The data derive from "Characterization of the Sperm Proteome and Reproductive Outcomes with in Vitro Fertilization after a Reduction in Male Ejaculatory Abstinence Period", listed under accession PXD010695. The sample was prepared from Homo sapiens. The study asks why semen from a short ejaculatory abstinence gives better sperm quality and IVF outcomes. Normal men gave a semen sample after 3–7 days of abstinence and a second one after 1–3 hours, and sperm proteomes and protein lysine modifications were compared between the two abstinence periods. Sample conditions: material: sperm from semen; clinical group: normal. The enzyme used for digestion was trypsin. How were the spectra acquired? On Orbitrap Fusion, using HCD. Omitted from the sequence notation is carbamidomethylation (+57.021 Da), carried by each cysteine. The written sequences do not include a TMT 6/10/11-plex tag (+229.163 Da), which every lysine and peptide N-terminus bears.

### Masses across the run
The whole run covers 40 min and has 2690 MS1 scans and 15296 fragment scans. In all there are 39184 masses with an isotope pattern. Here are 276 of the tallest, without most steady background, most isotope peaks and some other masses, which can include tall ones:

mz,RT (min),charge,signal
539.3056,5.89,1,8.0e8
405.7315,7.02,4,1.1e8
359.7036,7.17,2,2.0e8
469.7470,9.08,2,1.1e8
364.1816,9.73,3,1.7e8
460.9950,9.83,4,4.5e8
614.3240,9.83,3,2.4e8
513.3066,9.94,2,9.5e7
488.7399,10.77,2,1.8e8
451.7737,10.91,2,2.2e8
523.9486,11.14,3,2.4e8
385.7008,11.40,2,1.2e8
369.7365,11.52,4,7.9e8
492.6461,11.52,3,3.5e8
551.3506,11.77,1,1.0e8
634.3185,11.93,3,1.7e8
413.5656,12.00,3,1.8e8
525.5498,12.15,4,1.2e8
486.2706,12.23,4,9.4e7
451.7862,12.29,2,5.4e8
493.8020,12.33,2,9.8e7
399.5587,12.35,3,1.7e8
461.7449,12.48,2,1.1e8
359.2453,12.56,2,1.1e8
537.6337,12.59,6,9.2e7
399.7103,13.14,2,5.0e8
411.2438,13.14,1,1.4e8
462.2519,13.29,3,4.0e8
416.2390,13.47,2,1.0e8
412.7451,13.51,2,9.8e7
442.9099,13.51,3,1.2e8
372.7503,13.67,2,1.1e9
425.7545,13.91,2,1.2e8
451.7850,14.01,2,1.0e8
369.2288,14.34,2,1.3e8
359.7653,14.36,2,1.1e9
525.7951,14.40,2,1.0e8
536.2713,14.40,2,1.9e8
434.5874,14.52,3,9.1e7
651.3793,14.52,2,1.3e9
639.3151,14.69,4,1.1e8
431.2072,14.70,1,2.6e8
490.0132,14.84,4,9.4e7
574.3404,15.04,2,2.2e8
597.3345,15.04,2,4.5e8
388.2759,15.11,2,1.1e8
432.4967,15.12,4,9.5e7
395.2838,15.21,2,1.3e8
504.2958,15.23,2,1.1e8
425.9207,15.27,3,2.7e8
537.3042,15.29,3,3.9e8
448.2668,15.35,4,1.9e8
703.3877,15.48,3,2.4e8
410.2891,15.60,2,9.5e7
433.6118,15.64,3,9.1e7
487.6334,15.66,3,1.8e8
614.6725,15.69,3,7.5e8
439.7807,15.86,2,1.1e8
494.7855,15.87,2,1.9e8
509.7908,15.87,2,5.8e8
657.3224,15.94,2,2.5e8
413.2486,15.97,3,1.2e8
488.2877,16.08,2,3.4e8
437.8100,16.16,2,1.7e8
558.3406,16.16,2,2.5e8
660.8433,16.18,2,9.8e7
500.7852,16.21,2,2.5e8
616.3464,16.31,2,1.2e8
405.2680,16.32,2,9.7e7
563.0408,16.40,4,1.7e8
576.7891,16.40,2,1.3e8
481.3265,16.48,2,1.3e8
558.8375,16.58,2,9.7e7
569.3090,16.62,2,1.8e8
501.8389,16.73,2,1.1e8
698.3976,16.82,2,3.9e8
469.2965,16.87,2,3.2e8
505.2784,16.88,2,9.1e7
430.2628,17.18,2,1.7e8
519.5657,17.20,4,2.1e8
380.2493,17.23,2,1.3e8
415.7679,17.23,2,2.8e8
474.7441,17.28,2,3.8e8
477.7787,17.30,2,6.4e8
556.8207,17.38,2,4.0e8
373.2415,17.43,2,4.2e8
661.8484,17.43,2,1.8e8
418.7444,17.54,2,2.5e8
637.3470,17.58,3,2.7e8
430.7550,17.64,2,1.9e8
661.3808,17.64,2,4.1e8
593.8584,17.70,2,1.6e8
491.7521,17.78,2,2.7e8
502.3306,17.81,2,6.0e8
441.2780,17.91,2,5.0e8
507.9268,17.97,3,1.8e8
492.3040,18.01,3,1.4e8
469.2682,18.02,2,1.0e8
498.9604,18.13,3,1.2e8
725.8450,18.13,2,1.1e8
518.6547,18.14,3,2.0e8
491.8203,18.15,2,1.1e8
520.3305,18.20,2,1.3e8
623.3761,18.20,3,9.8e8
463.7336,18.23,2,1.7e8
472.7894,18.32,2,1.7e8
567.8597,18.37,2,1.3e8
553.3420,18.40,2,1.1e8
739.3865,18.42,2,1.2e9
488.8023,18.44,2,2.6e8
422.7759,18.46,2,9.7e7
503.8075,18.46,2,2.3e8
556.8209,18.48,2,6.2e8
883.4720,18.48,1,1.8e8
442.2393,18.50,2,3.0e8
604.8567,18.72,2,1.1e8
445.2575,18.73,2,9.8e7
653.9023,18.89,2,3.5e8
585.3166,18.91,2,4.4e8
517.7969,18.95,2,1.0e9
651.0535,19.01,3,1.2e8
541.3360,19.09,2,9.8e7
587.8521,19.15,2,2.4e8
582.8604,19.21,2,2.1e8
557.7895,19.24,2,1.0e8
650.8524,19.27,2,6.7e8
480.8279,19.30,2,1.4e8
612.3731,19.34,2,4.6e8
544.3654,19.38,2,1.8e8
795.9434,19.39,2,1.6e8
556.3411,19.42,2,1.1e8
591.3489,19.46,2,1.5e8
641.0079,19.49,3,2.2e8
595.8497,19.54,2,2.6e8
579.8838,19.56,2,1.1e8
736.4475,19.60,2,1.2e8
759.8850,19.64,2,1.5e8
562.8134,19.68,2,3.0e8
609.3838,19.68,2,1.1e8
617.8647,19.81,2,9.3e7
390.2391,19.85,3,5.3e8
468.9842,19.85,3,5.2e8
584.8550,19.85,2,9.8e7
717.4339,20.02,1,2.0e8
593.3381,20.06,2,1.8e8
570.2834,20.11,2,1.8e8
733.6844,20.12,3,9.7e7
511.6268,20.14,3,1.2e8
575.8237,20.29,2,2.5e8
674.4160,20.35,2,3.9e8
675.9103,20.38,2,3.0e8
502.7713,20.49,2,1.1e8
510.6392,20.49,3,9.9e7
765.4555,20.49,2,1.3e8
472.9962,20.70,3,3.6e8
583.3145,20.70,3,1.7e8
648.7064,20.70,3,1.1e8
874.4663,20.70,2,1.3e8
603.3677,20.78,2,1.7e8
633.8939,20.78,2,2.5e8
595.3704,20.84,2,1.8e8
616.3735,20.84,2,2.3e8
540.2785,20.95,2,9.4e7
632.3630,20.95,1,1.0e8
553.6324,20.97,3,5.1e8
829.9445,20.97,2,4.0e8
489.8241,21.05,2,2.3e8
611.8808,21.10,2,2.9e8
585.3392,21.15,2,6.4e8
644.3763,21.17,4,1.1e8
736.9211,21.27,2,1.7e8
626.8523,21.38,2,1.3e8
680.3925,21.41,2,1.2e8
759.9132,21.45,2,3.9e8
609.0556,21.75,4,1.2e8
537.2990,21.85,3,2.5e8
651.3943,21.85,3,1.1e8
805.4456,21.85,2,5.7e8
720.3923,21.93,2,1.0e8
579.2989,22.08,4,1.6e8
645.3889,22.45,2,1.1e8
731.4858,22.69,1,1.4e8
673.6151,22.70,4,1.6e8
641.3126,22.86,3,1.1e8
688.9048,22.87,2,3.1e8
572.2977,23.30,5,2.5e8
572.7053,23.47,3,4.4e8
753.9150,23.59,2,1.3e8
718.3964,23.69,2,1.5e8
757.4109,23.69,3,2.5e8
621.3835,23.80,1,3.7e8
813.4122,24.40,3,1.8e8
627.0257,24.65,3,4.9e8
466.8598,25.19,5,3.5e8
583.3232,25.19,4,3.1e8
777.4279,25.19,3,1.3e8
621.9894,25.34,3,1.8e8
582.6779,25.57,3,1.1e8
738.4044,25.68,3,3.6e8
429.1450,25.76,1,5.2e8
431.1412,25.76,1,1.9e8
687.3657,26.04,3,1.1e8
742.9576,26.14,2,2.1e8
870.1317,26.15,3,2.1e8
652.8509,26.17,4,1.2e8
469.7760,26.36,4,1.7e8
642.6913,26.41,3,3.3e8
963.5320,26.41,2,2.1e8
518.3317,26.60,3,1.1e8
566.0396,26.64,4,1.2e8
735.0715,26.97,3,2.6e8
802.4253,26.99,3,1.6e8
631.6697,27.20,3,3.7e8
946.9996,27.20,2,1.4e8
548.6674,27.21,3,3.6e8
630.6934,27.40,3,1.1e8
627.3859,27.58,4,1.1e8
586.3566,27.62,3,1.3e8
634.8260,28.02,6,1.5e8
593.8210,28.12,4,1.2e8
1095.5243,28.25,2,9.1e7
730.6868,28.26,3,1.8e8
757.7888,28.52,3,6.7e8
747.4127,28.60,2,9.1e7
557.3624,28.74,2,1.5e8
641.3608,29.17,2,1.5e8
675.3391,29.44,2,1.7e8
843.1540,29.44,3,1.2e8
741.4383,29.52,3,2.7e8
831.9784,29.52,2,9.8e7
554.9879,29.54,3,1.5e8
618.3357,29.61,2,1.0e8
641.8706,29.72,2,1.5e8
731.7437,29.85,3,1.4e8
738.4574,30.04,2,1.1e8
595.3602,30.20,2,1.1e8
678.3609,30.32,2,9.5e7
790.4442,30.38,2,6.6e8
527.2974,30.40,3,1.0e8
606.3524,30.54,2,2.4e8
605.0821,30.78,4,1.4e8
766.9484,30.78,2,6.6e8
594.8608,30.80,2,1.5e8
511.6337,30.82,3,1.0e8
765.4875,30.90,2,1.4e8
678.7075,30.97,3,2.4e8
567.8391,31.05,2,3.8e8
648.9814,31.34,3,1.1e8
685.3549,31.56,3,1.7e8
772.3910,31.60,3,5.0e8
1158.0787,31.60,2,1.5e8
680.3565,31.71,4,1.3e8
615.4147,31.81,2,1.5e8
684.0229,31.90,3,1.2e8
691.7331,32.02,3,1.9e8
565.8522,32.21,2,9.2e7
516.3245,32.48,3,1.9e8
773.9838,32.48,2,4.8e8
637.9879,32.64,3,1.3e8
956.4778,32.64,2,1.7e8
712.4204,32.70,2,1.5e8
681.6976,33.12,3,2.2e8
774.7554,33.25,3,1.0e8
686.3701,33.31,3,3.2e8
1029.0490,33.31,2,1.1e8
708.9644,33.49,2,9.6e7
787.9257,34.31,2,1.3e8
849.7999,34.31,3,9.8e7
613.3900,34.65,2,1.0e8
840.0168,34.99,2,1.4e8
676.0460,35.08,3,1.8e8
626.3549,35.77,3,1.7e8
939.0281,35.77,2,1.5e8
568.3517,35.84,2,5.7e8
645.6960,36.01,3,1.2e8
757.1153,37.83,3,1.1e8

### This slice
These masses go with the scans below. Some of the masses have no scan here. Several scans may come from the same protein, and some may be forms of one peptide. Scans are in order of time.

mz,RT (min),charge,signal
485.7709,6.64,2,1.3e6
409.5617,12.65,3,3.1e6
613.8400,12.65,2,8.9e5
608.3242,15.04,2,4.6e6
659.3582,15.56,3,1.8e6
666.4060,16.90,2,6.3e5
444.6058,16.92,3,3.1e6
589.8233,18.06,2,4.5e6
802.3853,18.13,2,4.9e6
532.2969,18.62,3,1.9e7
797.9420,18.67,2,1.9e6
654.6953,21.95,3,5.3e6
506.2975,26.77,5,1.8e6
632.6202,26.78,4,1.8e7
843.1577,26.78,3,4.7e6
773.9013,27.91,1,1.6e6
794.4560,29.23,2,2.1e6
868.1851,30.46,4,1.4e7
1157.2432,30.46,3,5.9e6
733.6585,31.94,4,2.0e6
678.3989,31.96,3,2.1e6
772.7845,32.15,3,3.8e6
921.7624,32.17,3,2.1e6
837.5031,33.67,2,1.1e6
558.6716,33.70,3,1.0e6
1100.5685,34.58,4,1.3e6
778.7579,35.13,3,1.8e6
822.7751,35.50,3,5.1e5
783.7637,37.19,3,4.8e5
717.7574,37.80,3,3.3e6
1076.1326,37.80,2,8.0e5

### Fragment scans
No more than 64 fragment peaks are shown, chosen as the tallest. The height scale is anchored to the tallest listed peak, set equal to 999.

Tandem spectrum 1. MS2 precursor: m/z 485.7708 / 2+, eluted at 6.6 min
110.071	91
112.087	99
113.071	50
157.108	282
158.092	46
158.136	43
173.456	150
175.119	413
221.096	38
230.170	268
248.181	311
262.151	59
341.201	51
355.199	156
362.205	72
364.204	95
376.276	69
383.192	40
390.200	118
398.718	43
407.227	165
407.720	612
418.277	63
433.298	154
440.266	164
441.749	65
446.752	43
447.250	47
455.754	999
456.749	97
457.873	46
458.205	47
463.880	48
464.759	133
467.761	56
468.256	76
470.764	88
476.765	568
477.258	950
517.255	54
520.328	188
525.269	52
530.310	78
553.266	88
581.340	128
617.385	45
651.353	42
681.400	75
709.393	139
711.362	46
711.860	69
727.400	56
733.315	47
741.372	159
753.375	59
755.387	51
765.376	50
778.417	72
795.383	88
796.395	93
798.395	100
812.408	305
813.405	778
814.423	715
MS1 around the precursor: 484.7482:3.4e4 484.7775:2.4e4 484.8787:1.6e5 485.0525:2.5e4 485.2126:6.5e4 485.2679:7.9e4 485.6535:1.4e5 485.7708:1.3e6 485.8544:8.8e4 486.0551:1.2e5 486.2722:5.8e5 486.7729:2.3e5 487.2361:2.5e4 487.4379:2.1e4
Best candidate: unidentified

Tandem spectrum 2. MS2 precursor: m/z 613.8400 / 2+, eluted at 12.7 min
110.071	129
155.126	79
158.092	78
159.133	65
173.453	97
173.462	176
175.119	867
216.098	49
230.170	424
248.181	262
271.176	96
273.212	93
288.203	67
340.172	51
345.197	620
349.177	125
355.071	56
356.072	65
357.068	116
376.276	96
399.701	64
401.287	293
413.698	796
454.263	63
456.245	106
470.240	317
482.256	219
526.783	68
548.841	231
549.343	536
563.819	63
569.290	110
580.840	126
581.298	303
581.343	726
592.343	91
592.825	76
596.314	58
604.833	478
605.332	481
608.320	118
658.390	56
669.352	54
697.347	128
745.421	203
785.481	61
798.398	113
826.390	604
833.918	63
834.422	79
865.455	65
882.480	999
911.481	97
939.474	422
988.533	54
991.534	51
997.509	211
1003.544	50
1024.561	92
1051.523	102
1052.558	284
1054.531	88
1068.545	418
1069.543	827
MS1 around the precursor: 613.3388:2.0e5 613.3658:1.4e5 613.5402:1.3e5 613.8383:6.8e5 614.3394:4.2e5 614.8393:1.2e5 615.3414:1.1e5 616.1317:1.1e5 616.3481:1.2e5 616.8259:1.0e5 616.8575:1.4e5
Best candidate: DHSQELLR, 99%
Ions assigned:
imm H: 110.071
y1-NH3: 158.092
y1: 175.119
int SQ: 216.098
intact tag: 230.170
y2-NH3: 271.176
y2: 288.203
b4-H2O^2: 340.172
b1: 345.197
b4^2: 349.177
y3: 401.287
b5^2: 413.698
a2: 454.263
b6^2: 470.240
b2: 482.256
b7^2: 526.783
b3: 569.290
precursor-H2O^2: 604.833
precursor-H2O^2 M+1: 605.332
y5: 658.390
a4: 669.352
b4: 697.347
y6: 745.421
a5: 798.398
b5: 826.390
y7-NH3: 865.455
y7: 882.480
a6: 911.481
b6: 939.474
a7: 1024.561
b7: 1052.558

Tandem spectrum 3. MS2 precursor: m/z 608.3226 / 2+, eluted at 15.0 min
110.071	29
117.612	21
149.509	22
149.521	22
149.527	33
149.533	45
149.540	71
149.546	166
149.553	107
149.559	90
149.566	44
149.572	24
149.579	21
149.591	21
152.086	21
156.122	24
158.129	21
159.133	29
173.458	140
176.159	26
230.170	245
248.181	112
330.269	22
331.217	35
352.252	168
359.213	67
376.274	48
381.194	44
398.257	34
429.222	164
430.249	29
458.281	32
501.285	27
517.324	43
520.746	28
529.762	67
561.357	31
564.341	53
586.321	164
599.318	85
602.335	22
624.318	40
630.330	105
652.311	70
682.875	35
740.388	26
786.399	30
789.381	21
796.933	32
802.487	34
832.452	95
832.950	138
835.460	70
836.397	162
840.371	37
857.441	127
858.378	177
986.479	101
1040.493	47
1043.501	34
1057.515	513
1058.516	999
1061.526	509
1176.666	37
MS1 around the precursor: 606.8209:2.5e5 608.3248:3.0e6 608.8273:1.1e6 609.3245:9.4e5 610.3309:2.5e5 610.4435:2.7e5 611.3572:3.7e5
Best candidate: EAAEMGK and a sodium ion in place of a proton (+21.982 Da), position not fixed by the fragments, 40%
Ions assigned:
intact tag: 230.170
a1: 331.217
b1: 359.213
y1: 376.274
y6^2: 429.222
b2: 430.249
b3: 501.285
y3: 564.341
precursor-H2O^2: 599.318
a4: 624.318
b4: 652.311
y5: 786.399
b6: 840.371
y6: 857.441

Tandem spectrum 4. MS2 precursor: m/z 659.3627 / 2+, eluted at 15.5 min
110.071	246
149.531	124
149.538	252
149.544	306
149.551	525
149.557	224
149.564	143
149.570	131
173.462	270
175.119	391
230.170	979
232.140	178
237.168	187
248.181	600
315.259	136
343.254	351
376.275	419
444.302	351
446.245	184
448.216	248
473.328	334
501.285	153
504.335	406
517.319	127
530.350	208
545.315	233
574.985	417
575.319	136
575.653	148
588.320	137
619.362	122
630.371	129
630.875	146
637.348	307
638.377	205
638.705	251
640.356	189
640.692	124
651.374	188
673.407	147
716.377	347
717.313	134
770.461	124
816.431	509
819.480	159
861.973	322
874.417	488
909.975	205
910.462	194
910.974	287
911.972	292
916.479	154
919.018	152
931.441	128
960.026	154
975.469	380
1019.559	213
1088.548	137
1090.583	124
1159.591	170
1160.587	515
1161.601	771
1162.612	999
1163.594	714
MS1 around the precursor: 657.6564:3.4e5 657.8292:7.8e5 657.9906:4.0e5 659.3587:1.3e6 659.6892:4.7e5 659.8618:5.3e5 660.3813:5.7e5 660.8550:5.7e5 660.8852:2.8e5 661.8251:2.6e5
Best candidate: LTPNTCVQR, 65%
Ions assigned:
y1: 175.119
intact tag: 230.170
a1: 315.259
b1: 343.254
b2: 444.302
b4-NH3: 638.377
y7: 874.417
b6: 916.479
y8: 975.469

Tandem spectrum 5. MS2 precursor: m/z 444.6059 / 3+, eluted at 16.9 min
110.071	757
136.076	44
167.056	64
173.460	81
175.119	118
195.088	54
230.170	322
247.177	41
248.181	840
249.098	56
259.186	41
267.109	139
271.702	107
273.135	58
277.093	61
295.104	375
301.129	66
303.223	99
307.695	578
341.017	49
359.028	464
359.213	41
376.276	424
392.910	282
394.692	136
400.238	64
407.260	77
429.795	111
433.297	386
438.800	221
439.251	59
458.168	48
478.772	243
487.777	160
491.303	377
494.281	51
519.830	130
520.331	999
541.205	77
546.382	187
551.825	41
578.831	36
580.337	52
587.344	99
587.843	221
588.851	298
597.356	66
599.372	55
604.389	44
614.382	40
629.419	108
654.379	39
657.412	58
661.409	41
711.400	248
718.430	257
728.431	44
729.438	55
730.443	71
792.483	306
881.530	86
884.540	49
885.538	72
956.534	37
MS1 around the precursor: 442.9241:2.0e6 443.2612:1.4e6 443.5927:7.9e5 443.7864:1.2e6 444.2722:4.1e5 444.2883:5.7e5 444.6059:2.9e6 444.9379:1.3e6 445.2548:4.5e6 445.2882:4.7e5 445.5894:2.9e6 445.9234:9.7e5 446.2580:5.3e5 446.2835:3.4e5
Best candidate: RLDGGLDK, 99%
Ions assigned:
intact tag: 230.170
b3^2: 307.695
y1: 376.276
b7^2: 478.772
y2: 491.303
b3-NH3: 597.356
y3: 604.389
b3: 614.382
b4-NH3: 654.379
y4: 661.409
b5-NH3: 711.400
y5: 718.430
b5: 728.431
b7: 956.534

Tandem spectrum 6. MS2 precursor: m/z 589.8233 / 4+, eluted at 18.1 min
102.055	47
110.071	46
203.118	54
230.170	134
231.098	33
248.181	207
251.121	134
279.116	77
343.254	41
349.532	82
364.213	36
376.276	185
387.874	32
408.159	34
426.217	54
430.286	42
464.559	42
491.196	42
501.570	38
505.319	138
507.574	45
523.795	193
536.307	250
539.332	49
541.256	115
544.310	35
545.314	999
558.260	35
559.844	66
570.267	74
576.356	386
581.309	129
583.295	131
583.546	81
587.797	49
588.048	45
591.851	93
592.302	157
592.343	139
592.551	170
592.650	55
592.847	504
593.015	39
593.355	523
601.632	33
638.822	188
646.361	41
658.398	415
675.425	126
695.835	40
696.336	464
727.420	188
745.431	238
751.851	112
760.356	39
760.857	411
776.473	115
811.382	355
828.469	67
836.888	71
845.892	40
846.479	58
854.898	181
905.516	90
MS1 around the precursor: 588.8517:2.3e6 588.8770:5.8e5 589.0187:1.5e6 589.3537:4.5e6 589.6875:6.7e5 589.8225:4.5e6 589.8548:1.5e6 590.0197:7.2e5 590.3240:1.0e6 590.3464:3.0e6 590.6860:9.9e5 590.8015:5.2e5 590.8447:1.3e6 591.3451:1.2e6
Best candidate: none found

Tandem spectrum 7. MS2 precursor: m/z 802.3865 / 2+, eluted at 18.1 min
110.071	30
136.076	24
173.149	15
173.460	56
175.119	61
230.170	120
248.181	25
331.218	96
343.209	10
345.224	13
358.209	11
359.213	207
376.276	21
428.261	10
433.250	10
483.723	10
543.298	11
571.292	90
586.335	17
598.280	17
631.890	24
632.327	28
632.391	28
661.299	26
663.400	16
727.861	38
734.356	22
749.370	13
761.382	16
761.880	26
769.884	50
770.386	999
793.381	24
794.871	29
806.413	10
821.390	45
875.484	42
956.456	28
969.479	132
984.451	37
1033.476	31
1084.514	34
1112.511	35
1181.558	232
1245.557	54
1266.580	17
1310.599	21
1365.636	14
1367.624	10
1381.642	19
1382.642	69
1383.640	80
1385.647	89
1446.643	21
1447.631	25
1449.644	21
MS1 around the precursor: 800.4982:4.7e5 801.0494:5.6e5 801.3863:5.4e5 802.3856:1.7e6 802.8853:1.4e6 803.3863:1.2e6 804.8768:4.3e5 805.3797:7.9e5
Best candidate: EPDYSYQM[+15.9949]AVR, 99%
Ions assigned:
imm Y: 136.076
y1: 175.119
intact tag: 230.170
a1: 331.218
y3: 345.224
b1: 359.213
y4-CH4SO: 428.261
a3: 543.298
b3: 571.292
b4: 734.356
precursor-CH4SO^2: 770.386
precursor-H2O^2: 793.381
y7-CH4SO: 806.413
b5: 821.390
a6: 956.456
y8-CH4SO: 969.479
b6: 984.451
y8: 1033.476
a7: 1084.514
b7: 1112.511
y10-CH4SO: 1181.558
y10: 1245.557
b9-CH4SO: 1266.580

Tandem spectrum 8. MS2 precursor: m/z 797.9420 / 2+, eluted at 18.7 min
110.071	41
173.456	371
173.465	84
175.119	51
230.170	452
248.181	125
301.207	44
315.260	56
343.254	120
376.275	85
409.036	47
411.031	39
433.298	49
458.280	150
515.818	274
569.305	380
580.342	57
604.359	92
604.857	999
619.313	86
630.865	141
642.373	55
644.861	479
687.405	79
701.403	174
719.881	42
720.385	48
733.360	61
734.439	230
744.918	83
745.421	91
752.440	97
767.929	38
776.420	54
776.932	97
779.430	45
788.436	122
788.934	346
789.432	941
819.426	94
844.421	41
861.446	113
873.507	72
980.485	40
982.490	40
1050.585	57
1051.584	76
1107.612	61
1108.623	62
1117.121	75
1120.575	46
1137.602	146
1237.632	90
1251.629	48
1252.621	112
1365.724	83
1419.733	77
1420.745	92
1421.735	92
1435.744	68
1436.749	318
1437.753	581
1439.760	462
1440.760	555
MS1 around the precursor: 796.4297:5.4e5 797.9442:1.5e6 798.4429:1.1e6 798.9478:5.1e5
Best candidate: LDSCRPGFGK, 99%
Ions assigned:
intact tag: 230.170
a1: 315.260
b1: 343.254
y1: 376.275
y2: 433.298
b2: 458.280
y8^2: 569.305
y5: 734.439
precursor-H2O^2: 788.934
precursor-NH3^2: 789.432
b5-NH3: 844.421
b5: 861.446
y6-NH3: 873.507
y8-NH3: 1120.575
y8: 1137.602
y9: 1252.621

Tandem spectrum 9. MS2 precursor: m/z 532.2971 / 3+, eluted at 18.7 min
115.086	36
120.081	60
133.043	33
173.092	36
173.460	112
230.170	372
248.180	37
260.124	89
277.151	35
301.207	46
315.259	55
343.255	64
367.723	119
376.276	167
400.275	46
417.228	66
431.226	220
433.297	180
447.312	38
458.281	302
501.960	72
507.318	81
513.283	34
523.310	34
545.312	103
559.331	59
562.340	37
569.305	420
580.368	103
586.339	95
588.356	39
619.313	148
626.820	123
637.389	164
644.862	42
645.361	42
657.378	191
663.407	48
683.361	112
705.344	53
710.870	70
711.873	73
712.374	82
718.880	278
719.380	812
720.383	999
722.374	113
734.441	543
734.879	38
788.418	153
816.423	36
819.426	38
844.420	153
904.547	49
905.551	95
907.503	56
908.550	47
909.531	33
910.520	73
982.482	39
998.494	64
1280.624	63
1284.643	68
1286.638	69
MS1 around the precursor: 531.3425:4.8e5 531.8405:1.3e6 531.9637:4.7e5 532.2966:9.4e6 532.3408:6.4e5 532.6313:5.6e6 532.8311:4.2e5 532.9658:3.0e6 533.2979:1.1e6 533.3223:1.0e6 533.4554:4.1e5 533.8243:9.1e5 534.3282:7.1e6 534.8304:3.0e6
The same neutral mass as scan 8, at another charge and at about the same time. The peaks in common include that scan's b1, b2, y1, y2, y5 and y8^2.
Best candidate: LDSCRPGFGK, 99%
Ions assigned:
imm F: 120.081
imm C(cam): 133.043
intact tag: 230.170
a1: 315.259
b1: 343.255
y5^2: 367.723
y1: 376.276
b5^2: 431.226
y2: 433.297
b2: 458.281
b3: 545.312
y8^2: 569.305
y3: 580.368
y9^2: 626.820
y4: 637.389
b4: 705.344
y5: 734.441
b5-NH3: 844.420
b7-NH3: 998.494

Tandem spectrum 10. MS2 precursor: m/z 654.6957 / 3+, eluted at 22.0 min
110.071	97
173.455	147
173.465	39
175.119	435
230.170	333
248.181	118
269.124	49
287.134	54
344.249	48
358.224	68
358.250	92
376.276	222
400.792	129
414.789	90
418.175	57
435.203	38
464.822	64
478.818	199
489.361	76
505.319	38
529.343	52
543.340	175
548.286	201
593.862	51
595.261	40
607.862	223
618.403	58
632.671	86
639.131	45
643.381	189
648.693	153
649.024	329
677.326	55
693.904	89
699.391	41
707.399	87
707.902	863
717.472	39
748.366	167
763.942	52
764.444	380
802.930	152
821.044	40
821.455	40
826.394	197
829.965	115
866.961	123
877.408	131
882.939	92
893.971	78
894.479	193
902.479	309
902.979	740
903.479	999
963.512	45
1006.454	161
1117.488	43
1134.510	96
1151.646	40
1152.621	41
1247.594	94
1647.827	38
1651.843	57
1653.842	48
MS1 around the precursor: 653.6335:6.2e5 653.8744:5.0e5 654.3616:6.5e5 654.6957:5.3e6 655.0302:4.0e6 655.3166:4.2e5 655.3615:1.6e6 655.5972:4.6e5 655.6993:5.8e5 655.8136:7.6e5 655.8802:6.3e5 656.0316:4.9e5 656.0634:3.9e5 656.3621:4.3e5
Best candidate: QKLQEEAEIMER, 99%
Ions assigned:
y1: 175.119
intact tag: 230.170
y2-NH3: 287.134
b2^2: 358.250
b3^2: 414.789
y3-NH3: 418.175
y3: 435.203
b4^2: 478.818
b5^2: 543.340
y4: 548.286
b6^2: 607.862
b7^2: 643.381
precursor-H2O^3: 648.693
precursor-NH3^3: 649.024
y5: 677.326
b8-NH3^2: 699.391
b8^2: 707.902
y6: 748.366
b9^2: 764.444
y11^2: 802.930
b10-NH3^2: 821.455
b10^2: 829.965
y7: 877.408
b11^2: 894.479
y8: 1006.454
y9-NH3: 1117.488
y9: 1134.510
y10: 1247.594

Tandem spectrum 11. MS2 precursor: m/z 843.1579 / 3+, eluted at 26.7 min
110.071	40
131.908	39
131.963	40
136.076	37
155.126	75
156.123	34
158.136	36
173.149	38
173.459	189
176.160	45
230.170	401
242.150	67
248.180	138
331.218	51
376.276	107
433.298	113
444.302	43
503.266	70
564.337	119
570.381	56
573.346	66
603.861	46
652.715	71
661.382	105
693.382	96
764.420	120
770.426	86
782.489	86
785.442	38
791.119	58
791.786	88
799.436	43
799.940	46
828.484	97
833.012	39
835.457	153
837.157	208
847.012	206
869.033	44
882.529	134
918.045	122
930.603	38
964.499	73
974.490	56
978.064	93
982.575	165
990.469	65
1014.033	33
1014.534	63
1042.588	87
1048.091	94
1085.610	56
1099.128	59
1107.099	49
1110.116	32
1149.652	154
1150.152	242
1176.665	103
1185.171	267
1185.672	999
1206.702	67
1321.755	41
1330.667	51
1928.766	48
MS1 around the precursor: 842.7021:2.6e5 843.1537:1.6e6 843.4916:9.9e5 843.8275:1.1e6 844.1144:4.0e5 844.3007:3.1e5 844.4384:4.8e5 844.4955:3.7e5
Best candidate: TIEKFEKEAAEMGK, 99%
Ions assigned:
intact tag: 230.170
b1: 331.218
y1: 376.276
y2: 433.298
b2: 444.302
y3: 564.337
b3: 573.346
b6^2: 603.861
y8^2: 661.382
y4: 693.382
y5: 764.420
b7^2: 782.489
y10^2: 799.436
y10^2 M+1: 799.940
y6: 835.457
precursor-H2O^3: 837.157
b8^2: 847.012
b9^2: 882.529
b10^2: 918.045
b4: 930.603
y7: 964.499
y11^2: 978.064
b11^2: 982.575
y12^2: 1042.588
b12^2: 1048.091
y13^2: 1099.128
y8: 1321.755

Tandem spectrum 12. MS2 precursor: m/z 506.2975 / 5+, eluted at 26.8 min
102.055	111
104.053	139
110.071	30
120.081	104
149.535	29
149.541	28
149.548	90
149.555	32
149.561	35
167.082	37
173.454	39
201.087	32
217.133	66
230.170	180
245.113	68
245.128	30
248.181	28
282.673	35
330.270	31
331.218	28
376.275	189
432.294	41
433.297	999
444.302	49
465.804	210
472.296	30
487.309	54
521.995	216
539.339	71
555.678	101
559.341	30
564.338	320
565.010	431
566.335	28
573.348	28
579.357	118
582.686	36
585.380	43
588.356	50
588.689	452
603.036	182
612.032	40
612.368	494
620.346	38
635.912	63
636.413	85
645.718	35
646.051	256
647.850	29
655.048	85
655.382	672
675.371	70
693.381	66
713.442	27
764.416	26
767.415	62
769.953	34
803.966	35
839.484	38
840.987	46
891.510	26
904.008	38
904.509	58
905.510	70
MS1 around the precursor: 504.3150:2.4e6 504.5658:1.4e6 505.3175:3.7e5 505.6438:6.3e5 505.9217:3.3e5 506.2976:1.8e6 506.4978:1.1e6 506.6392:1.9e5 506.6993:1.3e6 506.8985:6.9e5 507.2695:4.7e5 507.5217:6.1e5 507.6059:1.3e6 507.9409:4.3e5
The same neutral mass as scan 11, at another charge and at about the same time. Shared peaks include scan 11's b1, b2, b3, y1, y2, y3, y4 and y5.
Best candidate: TIEKFEKEAAEMGK, 99%
Ions assigned:
imm E: 102.055
imm M: 104.053
imm F: 120.081
int EA: 201.087
intact tag: 230.170
y3^2: 282.673
b1: 331.218
y1: 376.275
y2: 433.297
b2: 444.302
b4^2: 465.804
int EK: 487.309
b7^3: 521.995
b5^2: 539.339
y3: 564.338
b8^3: 565.010
b3: 573.348
b9^3: 588.689
b10^3: 612.368
b11^3: 655.382
y4-H2O: 675.371
y4: 693.381
y5: 764.416

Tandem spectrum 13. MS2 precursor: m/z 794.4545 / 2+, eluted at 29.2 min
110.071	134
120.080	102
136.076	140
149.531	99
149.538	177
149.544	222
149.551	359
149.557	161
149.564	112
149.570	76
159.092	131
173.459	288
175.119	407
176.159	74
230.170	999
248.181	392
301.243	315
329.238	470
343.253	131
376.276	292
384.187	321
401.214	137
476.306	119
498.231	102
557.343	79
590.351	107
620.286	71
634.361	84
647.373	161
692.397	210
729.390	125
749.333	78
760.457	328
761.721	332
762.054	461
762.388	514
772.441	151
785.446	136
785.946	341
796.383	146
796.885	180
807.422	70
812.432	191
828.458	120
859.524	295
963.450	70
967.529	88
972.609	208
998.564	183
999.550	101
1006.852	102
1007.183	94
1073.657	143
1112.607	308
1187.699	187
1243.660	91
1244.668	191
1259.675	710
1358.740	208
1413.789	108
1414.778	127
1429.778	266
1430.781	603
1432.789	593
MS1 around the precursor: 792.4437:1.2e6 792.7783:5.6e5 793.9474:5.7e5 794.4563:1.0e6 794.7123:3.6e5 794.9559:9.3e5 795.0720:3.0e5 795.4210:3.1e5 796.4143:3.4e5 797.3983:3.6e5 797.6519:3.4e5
Best candidate: VFNGLVLTNPER, 99%
Ions assigned:
imm F: 120.080
y1: 175.119
intact tag: 230.170
a1: 301.243
b1: 329.238
y3-NH3: 384.187
y3: 401.214
b2: 476.306
y4-NH3: 498.231
b3: 590.351
b4: 647.373
y6: 729.390
b5: 760.457
precursor-H2O^2: 785.446
precursor-NH3^2: 785.946
y7: 828.458
b6: 859.524
b7: 972.609
y9: 998.564
b8: 1073.657
y10: 1112.607
b9: 1187.699
y11: 1259.675
b11: 1413.789

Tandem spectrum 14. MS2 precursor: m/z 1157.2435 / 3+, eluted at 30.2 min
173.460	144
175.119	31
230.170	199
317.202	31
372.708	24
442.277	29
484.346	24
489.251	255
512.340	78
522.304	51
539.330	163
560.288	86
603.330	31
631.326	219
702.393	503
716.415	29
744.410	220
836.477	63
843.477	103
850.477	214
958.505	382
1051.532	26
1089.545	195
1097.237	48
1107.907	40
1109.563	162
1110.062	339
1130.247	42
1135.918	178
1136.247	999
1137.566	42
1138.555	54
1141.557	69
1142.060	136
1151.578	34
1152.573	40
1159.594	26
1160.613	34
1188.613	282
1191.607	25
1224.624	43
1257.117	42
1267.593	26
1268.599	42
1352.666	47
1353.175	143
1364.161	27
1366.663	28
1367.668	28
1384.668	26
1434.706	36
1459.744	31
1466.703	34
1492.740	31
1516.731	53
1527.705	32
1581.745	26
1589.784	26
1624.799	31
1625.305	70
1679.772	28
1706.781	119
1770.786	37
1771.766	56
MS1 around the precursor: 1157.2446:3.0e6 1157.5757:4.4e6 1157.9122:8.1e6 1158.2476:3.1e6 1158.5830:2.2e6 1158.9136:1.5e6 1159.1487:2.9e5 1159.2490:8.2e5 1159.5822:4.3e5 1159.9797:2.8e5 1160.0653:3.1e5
Best candidate: SGDAAIVDMVPGKPM[+15.9949]CVESFSDYPPLGR, 99%
Ions assigned:
y1: 175.119
intact tag: 230.170
b1: 317.202
y4: 442.277
b3: 489.251
int PGK: 512.340
y5-NH3: 522.304
y5: 539.330
b4: 560.288
a5: 603.330
b5: 631.326
y6: 702.393
a6: 716.415
b6: 744.410
b7: 843.477
b13^2: 850.477
b8: 958.505
b9: 1089.545
y18-CH4SO^2: 1109.563
y18-CH4SO^2 M+1: 1110.062
precursor-CH4SO^3: 1135.918
y10: 1138.555
y18^2: 1141.557
y18^2 M+1: 1142.060
precursor-NH3^3: 1151.578
a10: 1160.613
b10: 1188.613
y11: 1267.593
y12: 1366.663
y12 M+1: 1367.668
b22^2: 1384.668
y15-CH4SO: 1706.781
y15: 1770.786

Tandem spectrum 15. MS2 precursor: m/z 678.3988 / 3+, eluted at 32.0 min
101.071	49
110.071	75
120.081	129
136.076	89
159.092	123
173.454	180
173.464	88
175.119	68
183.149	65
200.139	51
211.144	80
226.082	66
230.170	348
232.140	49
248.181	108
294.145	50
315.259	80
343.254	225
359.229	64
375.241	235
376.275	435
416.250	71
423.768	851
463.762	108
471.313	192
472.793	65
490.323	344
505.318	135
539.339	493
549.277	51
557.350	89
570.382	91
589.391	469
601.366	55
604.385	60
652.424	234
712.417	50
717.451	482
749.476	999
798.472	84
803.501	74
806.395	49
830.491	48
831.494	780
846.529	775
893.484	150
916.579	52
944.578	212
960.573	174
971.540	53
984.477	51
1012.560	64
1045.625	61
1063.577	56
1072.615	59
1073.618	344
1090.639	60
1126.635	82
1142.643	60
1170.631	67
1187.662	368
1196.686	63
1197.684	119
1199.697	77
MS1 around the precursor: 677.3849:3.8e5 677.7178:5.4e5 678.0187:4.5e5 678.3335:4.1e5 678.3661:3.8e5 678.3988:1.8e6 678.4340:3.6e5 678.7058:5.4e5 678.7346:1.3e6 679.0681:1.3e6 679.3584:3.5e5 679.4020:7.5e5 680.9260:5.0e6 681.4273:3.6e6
Best candidate: IFVQNLENPPLYK, 99%
Ions assigned:
imm Q: 101.071
imm F: 120.081
imm Y: 136.076
int PL-CO: 183.149
int PL: 211.144
intact tag: 230.170
a1: 315.259
b1: 343.254
y4^2: 375.241
y1: 376.275
y5^2: 423.768
b2: 490.323
y2: 539.339
b3: 589.391
y3: 652.424
b4: 717.451
y4: 749.476
a5: 803.501
b5: 831.494
y5: 846.529
a6: 916.579
b6: 944.578
y6: 960.573
a7: 1045.625
b7: 1073.618
b8-NH3: 1170.631
b8: 1187.662

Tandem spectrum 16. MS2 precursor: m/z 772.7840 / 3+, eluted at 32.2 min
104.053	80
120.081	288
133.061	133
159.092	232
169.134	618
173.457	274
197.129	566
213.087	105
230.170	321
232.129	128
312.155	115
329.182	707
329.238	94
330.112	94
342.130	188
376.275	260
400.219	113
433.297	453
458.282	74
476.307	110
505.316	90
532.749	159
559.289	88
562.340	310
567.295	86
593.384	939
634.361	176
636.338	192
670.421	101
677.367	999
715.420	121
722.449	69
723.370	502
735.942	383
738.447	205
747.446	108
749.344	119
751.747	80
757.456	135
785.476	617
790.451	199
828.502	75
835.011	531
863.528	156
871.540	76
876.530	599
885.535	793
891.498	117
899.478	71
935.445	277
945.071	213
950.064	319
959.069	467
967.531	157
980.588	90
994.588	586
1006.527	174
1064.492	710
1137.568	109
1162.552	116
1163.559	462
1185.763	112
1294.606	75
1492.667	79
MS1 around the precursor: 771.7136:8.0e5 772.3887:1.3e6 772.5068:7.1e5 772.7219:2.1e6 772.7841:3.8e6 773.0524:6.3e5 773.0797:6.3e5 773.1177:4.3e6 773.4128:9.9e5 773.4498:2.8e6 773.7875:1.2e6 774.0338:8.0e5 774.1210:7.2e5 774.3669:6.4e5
Best candidate: VETGVLKPGMVVTFAPVN, 99%
Ions assigned:
imm M: 104.053
imm F: 120.081
y1: 133.061
int PV-CO: 169.134
int PV: 197.129
intact tag: 230.170
y2: 232.129
y3-NH3: 312.155
y3: 329.182
b1: 329.238
y4: 400.219
b2: 458.282
b7^2: 593.384
b9^2: 670.421
b5: 715.420
b10^2: 735.942
b11^2: 785.476
b6: 828.502
b12^2: 835.011
b13-H2O^2: 876.530
b13^2: 885.535
b14-H2O^2: 950.064
b14^2: 959.069
b15^2: 994.588
b7: 1185.763

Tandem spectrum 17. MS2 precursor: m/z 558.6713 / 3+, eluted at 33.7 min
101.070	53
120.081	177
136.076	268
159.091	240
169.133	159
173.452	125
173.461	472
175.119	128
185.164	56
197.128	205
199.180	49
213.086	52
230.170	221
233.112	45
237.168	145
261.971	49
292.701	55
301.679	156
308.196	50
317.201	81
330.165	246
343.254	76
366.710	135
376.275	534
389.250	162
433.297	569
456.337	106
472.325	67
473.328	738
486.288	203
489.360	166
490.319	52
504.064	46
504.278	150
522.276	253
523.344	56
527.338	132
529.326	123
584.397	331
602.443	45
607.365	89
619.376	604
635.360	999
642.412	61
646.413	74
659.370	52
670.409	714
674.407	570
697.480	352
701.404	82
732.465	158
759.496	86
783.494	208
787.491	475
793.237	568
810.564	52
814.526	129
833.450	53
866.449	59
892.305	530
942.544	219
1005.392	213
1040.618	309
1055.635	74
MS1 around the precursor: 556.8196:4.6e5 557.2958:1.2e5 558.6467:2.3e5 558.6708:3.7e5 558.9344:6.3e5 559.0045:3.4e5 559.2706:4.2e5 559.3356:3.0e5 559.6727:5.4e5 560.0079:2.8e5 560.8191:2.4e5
Best candidate: EYIPPLIWGK, 99%
Ions assigned:
imm Y: 136.076
imm W: 159.091
intact tag: 230.170
y3-NH3^2: 301.679
int IPP: 308.196
y1: 376.275
y2: 433.297
b2: 522.276
a3: 607.365
y3: 619.376
b3: 635.360
y4: 732.465
b6: 942.544
b7: 1055.635
Likely also present: IIQLLDDYPK [z=3] - b2 456.337, y2 473.328, b3 584.397, b4 697.480, b5 810.564, y5 866.449, b7 1040.618

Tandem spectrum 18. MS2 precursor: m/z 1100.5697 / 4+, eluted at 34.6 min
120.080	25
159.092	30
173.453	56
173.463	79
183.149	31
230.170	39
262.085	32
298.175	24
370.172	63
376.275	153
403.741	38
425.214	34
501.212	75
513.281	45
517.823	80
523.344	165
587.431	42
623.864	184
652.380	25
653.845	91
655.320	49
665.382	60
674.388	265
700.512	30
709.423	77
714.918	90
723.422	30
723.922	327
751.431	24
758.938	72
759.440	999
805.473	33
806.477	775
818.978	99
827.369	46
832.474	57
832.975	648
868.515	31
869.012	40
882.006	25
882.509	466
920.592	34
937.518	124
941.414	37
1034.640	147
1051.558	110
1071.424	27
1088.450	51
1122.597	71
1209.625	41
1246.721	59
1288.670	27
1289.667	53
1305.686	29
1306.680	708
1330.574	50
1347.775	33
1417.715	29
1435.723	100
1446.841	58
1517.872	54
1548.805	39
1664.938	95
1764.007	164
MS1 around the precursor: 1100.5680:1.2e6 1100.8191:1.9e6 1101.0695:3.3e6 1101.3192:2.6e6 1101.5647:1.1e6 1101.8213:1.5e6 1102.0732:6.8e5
Best candidate: KIGYNPDTVAFVPISGWNGDNM[+15.9949]LEPSANMPWFK, 98%
Ions assigned:
imm F: 120.080
imm W: 159.092
intact tag: 230.170
int NM[+15.9949]: 262.085
int PIS: 298.175
int PSAN: 370.172
y1: 376.275
y4^2: 403.741
int PSANM: 501.212
b5^2: 517.823
y2: 523.344
b1: 587.431
b7^2: 623.864
y9^2: 653.845
int PISGWN: 655.320
b8-H2O^2: 665.382
b8^2: 674.388
b2: 700.512
y3: 709.423
b9-H2O^2: 714.918
b9^2: 723.922
b10^2: 759.440
y4: 806.477
b11^2: 832.975
b12^2: 882.509
b4: 920.592
y5: 937.518
b5: 1034.640
y6: 1051.558
y7: 1122.597
y8: 1209.625
b7: 1246.721
y9-H2O: 1288.670
y9: 1306.680
b8: 1347.775
y10-H2O: 1417.715
y10: 1435.723
b9: 1446.841
b10: 1517.872
y11: 1548.805
b11: 1664.938
b12: 1764.007

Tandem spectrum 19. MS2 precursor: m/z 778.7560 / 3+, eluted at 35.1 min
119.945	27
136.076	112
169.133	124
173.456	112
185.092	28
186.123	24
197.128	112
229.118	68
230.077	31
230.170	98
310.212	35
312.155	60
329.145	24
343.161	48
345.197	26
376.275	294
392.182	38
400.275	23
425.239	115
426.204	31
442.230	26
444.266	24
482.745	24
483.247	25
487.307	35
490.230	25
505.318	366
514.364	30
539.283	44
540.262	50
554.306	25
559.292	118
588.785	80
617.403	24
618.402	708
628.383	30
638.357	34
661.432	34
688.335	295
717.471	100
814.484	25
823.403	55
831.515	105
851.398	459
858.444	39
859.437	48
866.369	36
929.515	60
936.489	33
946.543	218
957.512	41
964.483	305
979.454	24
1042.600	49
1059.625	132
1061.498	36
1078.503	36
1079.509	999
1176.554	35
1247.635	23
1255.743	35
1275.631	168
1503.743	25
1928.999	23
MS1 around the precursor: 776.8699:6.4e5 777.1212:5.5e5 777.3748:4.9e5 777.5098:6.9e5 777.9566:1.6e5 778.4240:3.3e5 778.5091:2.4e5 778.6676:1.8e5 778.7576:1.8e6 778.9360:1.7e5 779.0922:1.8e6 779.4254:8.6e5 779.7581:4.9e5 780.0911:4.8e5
Best candidate: DVDEYIDPVIDNVLEK, 99%
Ions assigned:
imm Y: 136.076
int PV-CO: 169.133
int PV: 197.128
int ID: 229.118
int DN: 230.077
intact tag: 230.170
int PVI: 310.212
int DPV: 312.155
int DNV: 329.145
int IDN: 343.161
b1: 345.197
y1: 376.275
int YID: 392.182
int IDPV: 425.239
int VIDN: 442.230
b2: 444.266
y2-H2O: 487.307
y2: 505.318
int PVIDN: 539.283
b3: 559.292
y3: 618.402
y9^2: 628.383
b4: 688.335
y4: 717.471
y5-NH3: 814.484
a5: 823.403
y5: 831.515
b5: 851.398
y6-NH3: 929.515
a6: 936.489
y6: 946.543
b6: 964.483
y7-NH3: 1042.600
y7: 1059.625
b7-H2O: 1061.498
b7: 1079.509
b8: 1176.554
a9: 1247.635
y9: 1255.743
b9: 1275.631
b11: 1503.743

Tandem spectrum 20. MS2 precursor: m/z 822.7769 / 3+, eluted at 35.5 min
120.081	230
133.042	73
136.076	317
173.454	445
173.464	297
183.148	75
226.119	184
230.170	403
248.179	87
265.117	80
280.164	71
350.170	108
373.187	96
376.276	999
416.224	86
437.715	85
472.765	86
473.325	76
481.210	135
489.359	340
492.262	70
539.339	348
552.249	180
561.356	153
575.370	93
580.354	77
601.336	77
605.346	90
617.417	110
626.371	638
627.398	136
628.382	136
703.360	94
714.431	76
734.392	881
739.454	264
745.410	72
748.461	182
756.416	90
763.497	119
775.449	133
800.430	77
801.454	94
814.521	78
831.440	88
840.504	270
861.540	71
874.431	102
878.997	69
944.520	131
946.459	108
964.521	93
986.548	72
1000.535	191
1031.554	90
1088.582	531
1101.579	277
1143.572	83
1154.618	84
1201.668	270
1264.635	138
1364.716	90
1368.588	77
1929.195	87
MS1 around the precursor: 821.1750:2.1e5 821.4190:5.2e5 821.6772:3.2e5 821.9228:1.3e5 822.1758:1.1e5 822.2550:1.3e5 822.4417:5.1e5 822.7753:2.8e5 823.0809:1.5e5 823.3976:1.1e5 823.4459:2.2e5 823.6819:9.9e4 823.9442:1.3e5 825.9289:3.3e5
Best candidate: DFLEPLSGLYTCTLSYK with an M+1 precursor, 99%
Ions assigned:
imm F: 120.081
imm C(cam): 133.042
imm Y: 136.076
intact tag: 230.170
int YT: 265.117
y1: 376.276
b2: 492.262
y2: 539.339
b3: 605.346
y3: 626.371
b4: 734.392
y4: 739.454
b5: 831.440
y5: 840.504
b6: 944.520
y6: 1000.535
b7: 1031.554
b8: 1088.582
y7: 1101.579
b9: 1201.668
y8: 1264.635
b10: 1364.716

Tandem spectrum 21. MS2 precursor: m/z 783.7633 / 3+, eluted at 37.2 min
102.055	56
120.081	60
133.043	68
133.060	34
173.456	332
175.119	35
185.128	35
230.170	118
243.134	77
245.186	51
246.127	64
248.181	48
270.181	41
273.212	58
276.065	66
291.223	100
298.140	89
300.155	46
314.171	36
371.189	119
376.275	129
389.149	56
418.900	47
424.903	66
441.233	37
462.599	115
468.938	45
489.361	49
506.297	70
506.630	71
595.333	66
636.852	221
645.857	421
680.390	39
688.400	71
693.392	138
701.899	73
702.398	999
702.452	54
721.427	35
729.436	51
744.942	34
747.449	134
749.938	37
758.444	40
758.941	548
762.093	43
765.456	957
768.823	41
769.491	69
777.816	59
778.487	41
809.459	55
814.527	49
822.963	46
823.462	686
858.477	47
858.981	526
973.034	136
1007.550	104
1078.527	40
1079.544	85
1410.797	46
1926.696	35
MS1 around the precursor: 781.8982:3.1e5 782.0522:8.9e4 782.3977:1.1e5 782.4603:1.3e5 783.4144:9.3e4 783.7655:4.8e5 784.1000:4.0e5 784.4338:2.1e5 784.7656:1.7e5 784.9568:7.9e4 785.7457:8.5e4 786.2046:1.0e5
Best candidate: KDGNASGTTLLEALDCIL, 99%
Ions assigned:
imm E: 102.055
imm C(cam): 133.043
int AL: 185.128
intact tag: 230.170
int LE: 243.134
y2: 245.186
int DC: 276.065
int ALD: 300.155
int LEA: 314.171
int LDC: 389.149
b8^2: 595.333
b9-H2O^2: 636.852
b9^2: 645.857
b10-H2O^2: 693.392
b10^2: 702.398
b2: 702.452
b11-H2O^2: 749.938
b11^2: 758.941
b12^2: 823.462
b13^2: 858.981
b15^2: 973.034

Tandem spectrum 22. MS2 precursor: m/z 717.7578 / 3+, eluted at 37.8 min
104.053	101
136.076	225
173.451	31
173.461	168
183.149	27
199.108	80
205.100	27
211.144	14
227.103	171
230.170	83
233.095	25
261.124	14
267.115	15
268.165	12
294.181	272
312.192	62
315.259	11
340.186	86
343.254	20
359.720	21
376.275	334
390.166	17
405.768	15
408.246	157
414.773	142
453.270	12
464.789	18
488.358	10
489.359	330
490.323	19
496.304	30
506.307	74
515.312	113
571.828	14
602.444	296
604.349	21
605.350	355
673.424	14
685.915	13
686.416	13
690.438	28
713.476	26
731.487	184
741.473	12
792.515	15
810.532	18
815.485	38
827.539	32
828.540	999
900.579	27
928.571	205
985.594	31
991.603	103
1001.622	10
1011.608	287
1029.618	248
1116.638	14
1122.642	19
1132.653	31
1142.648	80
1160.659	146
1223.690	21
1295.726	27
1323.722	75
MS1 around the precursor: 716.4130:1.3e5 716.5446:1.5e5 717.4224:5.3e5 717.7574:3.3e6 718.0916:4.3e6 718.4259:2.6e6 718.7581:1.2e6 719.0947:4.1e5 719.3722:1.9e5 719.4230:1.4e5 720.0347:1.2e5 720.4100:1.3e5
Best candidate: LFDLPITMYPELLK, 99%
Ions assigned:
imm M: 104.053
imm Y: 136.076
int LP-CO: 183.149
int PE-CO: 199.108
int TM-CO: 205.100
int LP: 211.144
int PE: 227.103
intact tag: 230.170
int TM: 233.095
int YP: 261.124
int PIT-H2O: 294.181
int PIT: 312.192
a1: 315.259
int PEL: 340.186
b1: 343.254
y1: 376.275
int YPE: 390.166
y5-H2O^2: 405.768
y5^2: 414.773
int PELL: 453.270
y2: 489.359
b2: 490.323
y6^2: 496.304
y3: 602.444
b3: 605.350
y4-H2O: 713.476
y4: 731.487
y5-H2O: 810.532
b5: 815.485
y5: 828.540
a6: 900.579
b6: 928.571
y6: 991.603
a7: 1001.622
b7-H2O: 1011.608
b7: 1029.618
y7: 1122.642
b8-H2O: 1142.648
b8: 1160.659
y8: 1223.690
a9: 1295.726
b9: 1323.722

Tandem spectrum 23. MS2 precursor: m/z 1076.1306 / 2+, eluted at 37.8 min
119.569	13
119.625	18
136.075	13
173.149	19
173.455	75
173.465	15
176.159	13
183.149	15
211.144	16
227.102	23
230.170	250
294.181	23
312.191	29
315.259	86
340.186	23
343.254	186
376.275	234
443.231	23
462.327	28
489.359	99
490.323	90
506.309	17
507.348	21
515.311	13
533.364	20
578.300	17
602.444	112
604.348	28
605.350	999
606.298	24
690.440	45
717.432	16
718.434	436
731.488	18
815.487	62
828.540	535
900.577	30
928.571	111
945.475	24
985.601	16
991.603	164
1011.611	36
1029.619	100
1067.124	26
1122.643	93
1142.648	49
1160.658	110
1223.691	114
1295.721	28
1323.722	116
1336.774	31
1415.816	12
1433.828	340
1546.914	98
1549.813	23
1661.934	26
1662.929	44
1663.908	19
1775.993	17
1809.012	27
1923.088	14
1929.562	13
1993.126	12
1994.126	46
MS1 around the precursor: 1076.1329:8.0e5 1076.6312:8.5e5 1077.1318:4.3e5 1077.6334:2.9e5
Same neutral mass as scan 22, at another charge and at about the same time. Shared peaks include that scan's y1, y2, y3, y4, y5, y6, y7 and y8.
Best candidate: LFDLPITMYPELLK, 99%
Ions assigned:
imm Y: 136.075
int LP-CO: 183.149
int LP: 211.144
int PE: 227.102
intact tag: 230.170
int PIT-H2O: 294.181
int PIT: 312.191
a1: 315.259
int PEL: 340.186
b1: 343.254
y1: 376.275
int PITM: 443.231
a2: 462.327
y2: 489.359
b2: 490.323
y3: 602.444
b3: 605.350
int PITMY: 606.298
a4: 690.440
b4: 718.434
y4: 731.488
b5: 815.487
y5: 828.540
a6: 900.577
b6: 928.571
y6: 991.603
b7-H2O: 1011.611
b7: 1029.619
precursor-H2O^2: 1067.124
y7: 1122.643
b8-H2O: 1142.648
b8: 1160.658
y8: 1223.691
a9: 1295.721
b9: 1323.722
y9: 1336.774
y10-H2O: 1415.816
y10: 1433.828
y11: 1546.914
b11: 1549.813
y12: 1661.934
y12 M+1: 1662.929
b13: 1775.993
y13: 1809.012

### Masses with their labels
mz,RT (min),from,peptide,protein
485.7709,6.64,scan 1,no label,-
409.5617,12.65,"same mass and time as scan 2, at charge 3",DHSQELLR,DNAH10
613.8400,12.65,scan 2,DHSQELLR,DNAH10
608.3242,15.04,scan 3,EAAEMGK + a sodium ion in place of a proton (+21.982 Da) (site open) (only a guess),"EEF1A1 (or a close relative), if the peptide is right"
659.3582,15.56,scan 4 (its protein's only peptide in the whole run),LTPNTCVQR (uncertain),"DNHD1, if the peptide is right (rests on one peptide)"
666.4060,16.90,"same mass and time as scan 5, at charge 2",RLDGGLDK,DNAH10
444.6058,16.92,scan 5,RLDGGLDK,DNAH10
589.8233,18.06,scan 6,no label,-
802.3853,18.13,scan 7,EPDYSYQM[+15.9949]AVR,ZPBP2
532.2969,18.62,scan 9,LDSCRPGFGK,ZPBP2
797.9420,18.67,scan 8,LDSCRPGFGK,ZPBP2
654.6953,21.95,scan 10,QKLQEEAEIMER,DNAH10
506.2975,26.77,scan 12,TIEKFEKEAAEMGK,EEF1A1 (or a close relative)
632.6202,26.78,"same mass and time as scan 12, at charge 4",TIEKFEKEAAEMGK,EEF1A1 (or a close relative)
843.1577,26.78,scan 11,TIEKFEKEAAEMGK,EEF1A1 (or a close relative)
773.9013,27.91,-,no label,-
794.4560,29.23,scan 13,VFNGLVLTNPER,DNAH10
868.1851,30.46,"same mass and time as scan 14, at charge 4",SGDAAIVDMVPGKPM[+15.9949]CVESFSDYPPLGR,EEF1A1 (or a close relative)
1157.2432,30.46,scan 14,SGDAAIVDMVPGKPM[+15.9949]CVESFSDYPPLGR,EEF1A1 (or a close relative)
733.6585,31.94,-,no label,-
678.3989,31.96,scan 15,IFVQNLENPPLYK,DNAH10
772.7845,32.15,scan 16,VETGVLKPGMVVTFAPVN,EEF1A1 (or a close relative)
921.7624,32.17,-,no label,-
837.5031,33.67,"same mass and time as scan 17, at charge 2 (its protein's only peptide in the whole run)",EYIPPLIWGK,ABHD2 (rests on one peptide)
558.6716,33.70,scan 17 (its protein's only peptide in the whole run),EYIPPLIWGK,ABHD2 (rests on one peptide)
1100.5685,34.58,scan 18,KIGYNPDTVAFVPISGWNGDNM[+15.9949]LEPSANMPWFK,EEF1A1 (or a close relative)
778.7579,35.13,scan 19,DVDEYIDPVIDNVLEK,DNAH10
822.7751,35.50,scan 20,DFLEPLSGLYTCTLSYK with an M+1 precursor,ZPBP2
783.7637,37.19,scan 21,KDGNASGTTLLEALDCIL,EEF1A1 (or a close relative)
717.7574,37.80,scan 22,LFDLPITMYPELLK,DNAH10
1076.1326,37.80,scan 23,LFDLPITMYPELLK,DNAH10

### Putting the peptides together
- Scans 2, 5, 10, 13, 15, 19, 22 and 23: 7 peptides of Dynein axonemal heavy chain 10 (DNAH10, Q8IVF4). These scans cover residues 551-563, 732-739, 1243-1256, 2662-2673, 3046-3053, 3304-3315 and 3483-3498 of its 4471 residues.
- Scans 7, 8, 9 and 20: 3 peptides of Zona pellucida-binding protein 2 (ZPBP2, Q6X784). These scans cover residues 98-114, 139-149 and 275-284 of its 338 residues.
- Scans 11, 12, 14, 16, 18 and 21: 5 peptides of Elongation factor 1-alpha 1 (EEF1A1, P68104). These scans cover residues 38-51, 180-212, 219-236, 267-284 and 396-423 of its 462 residues. Each could also come from a close relative. Scan 3 may belong here too.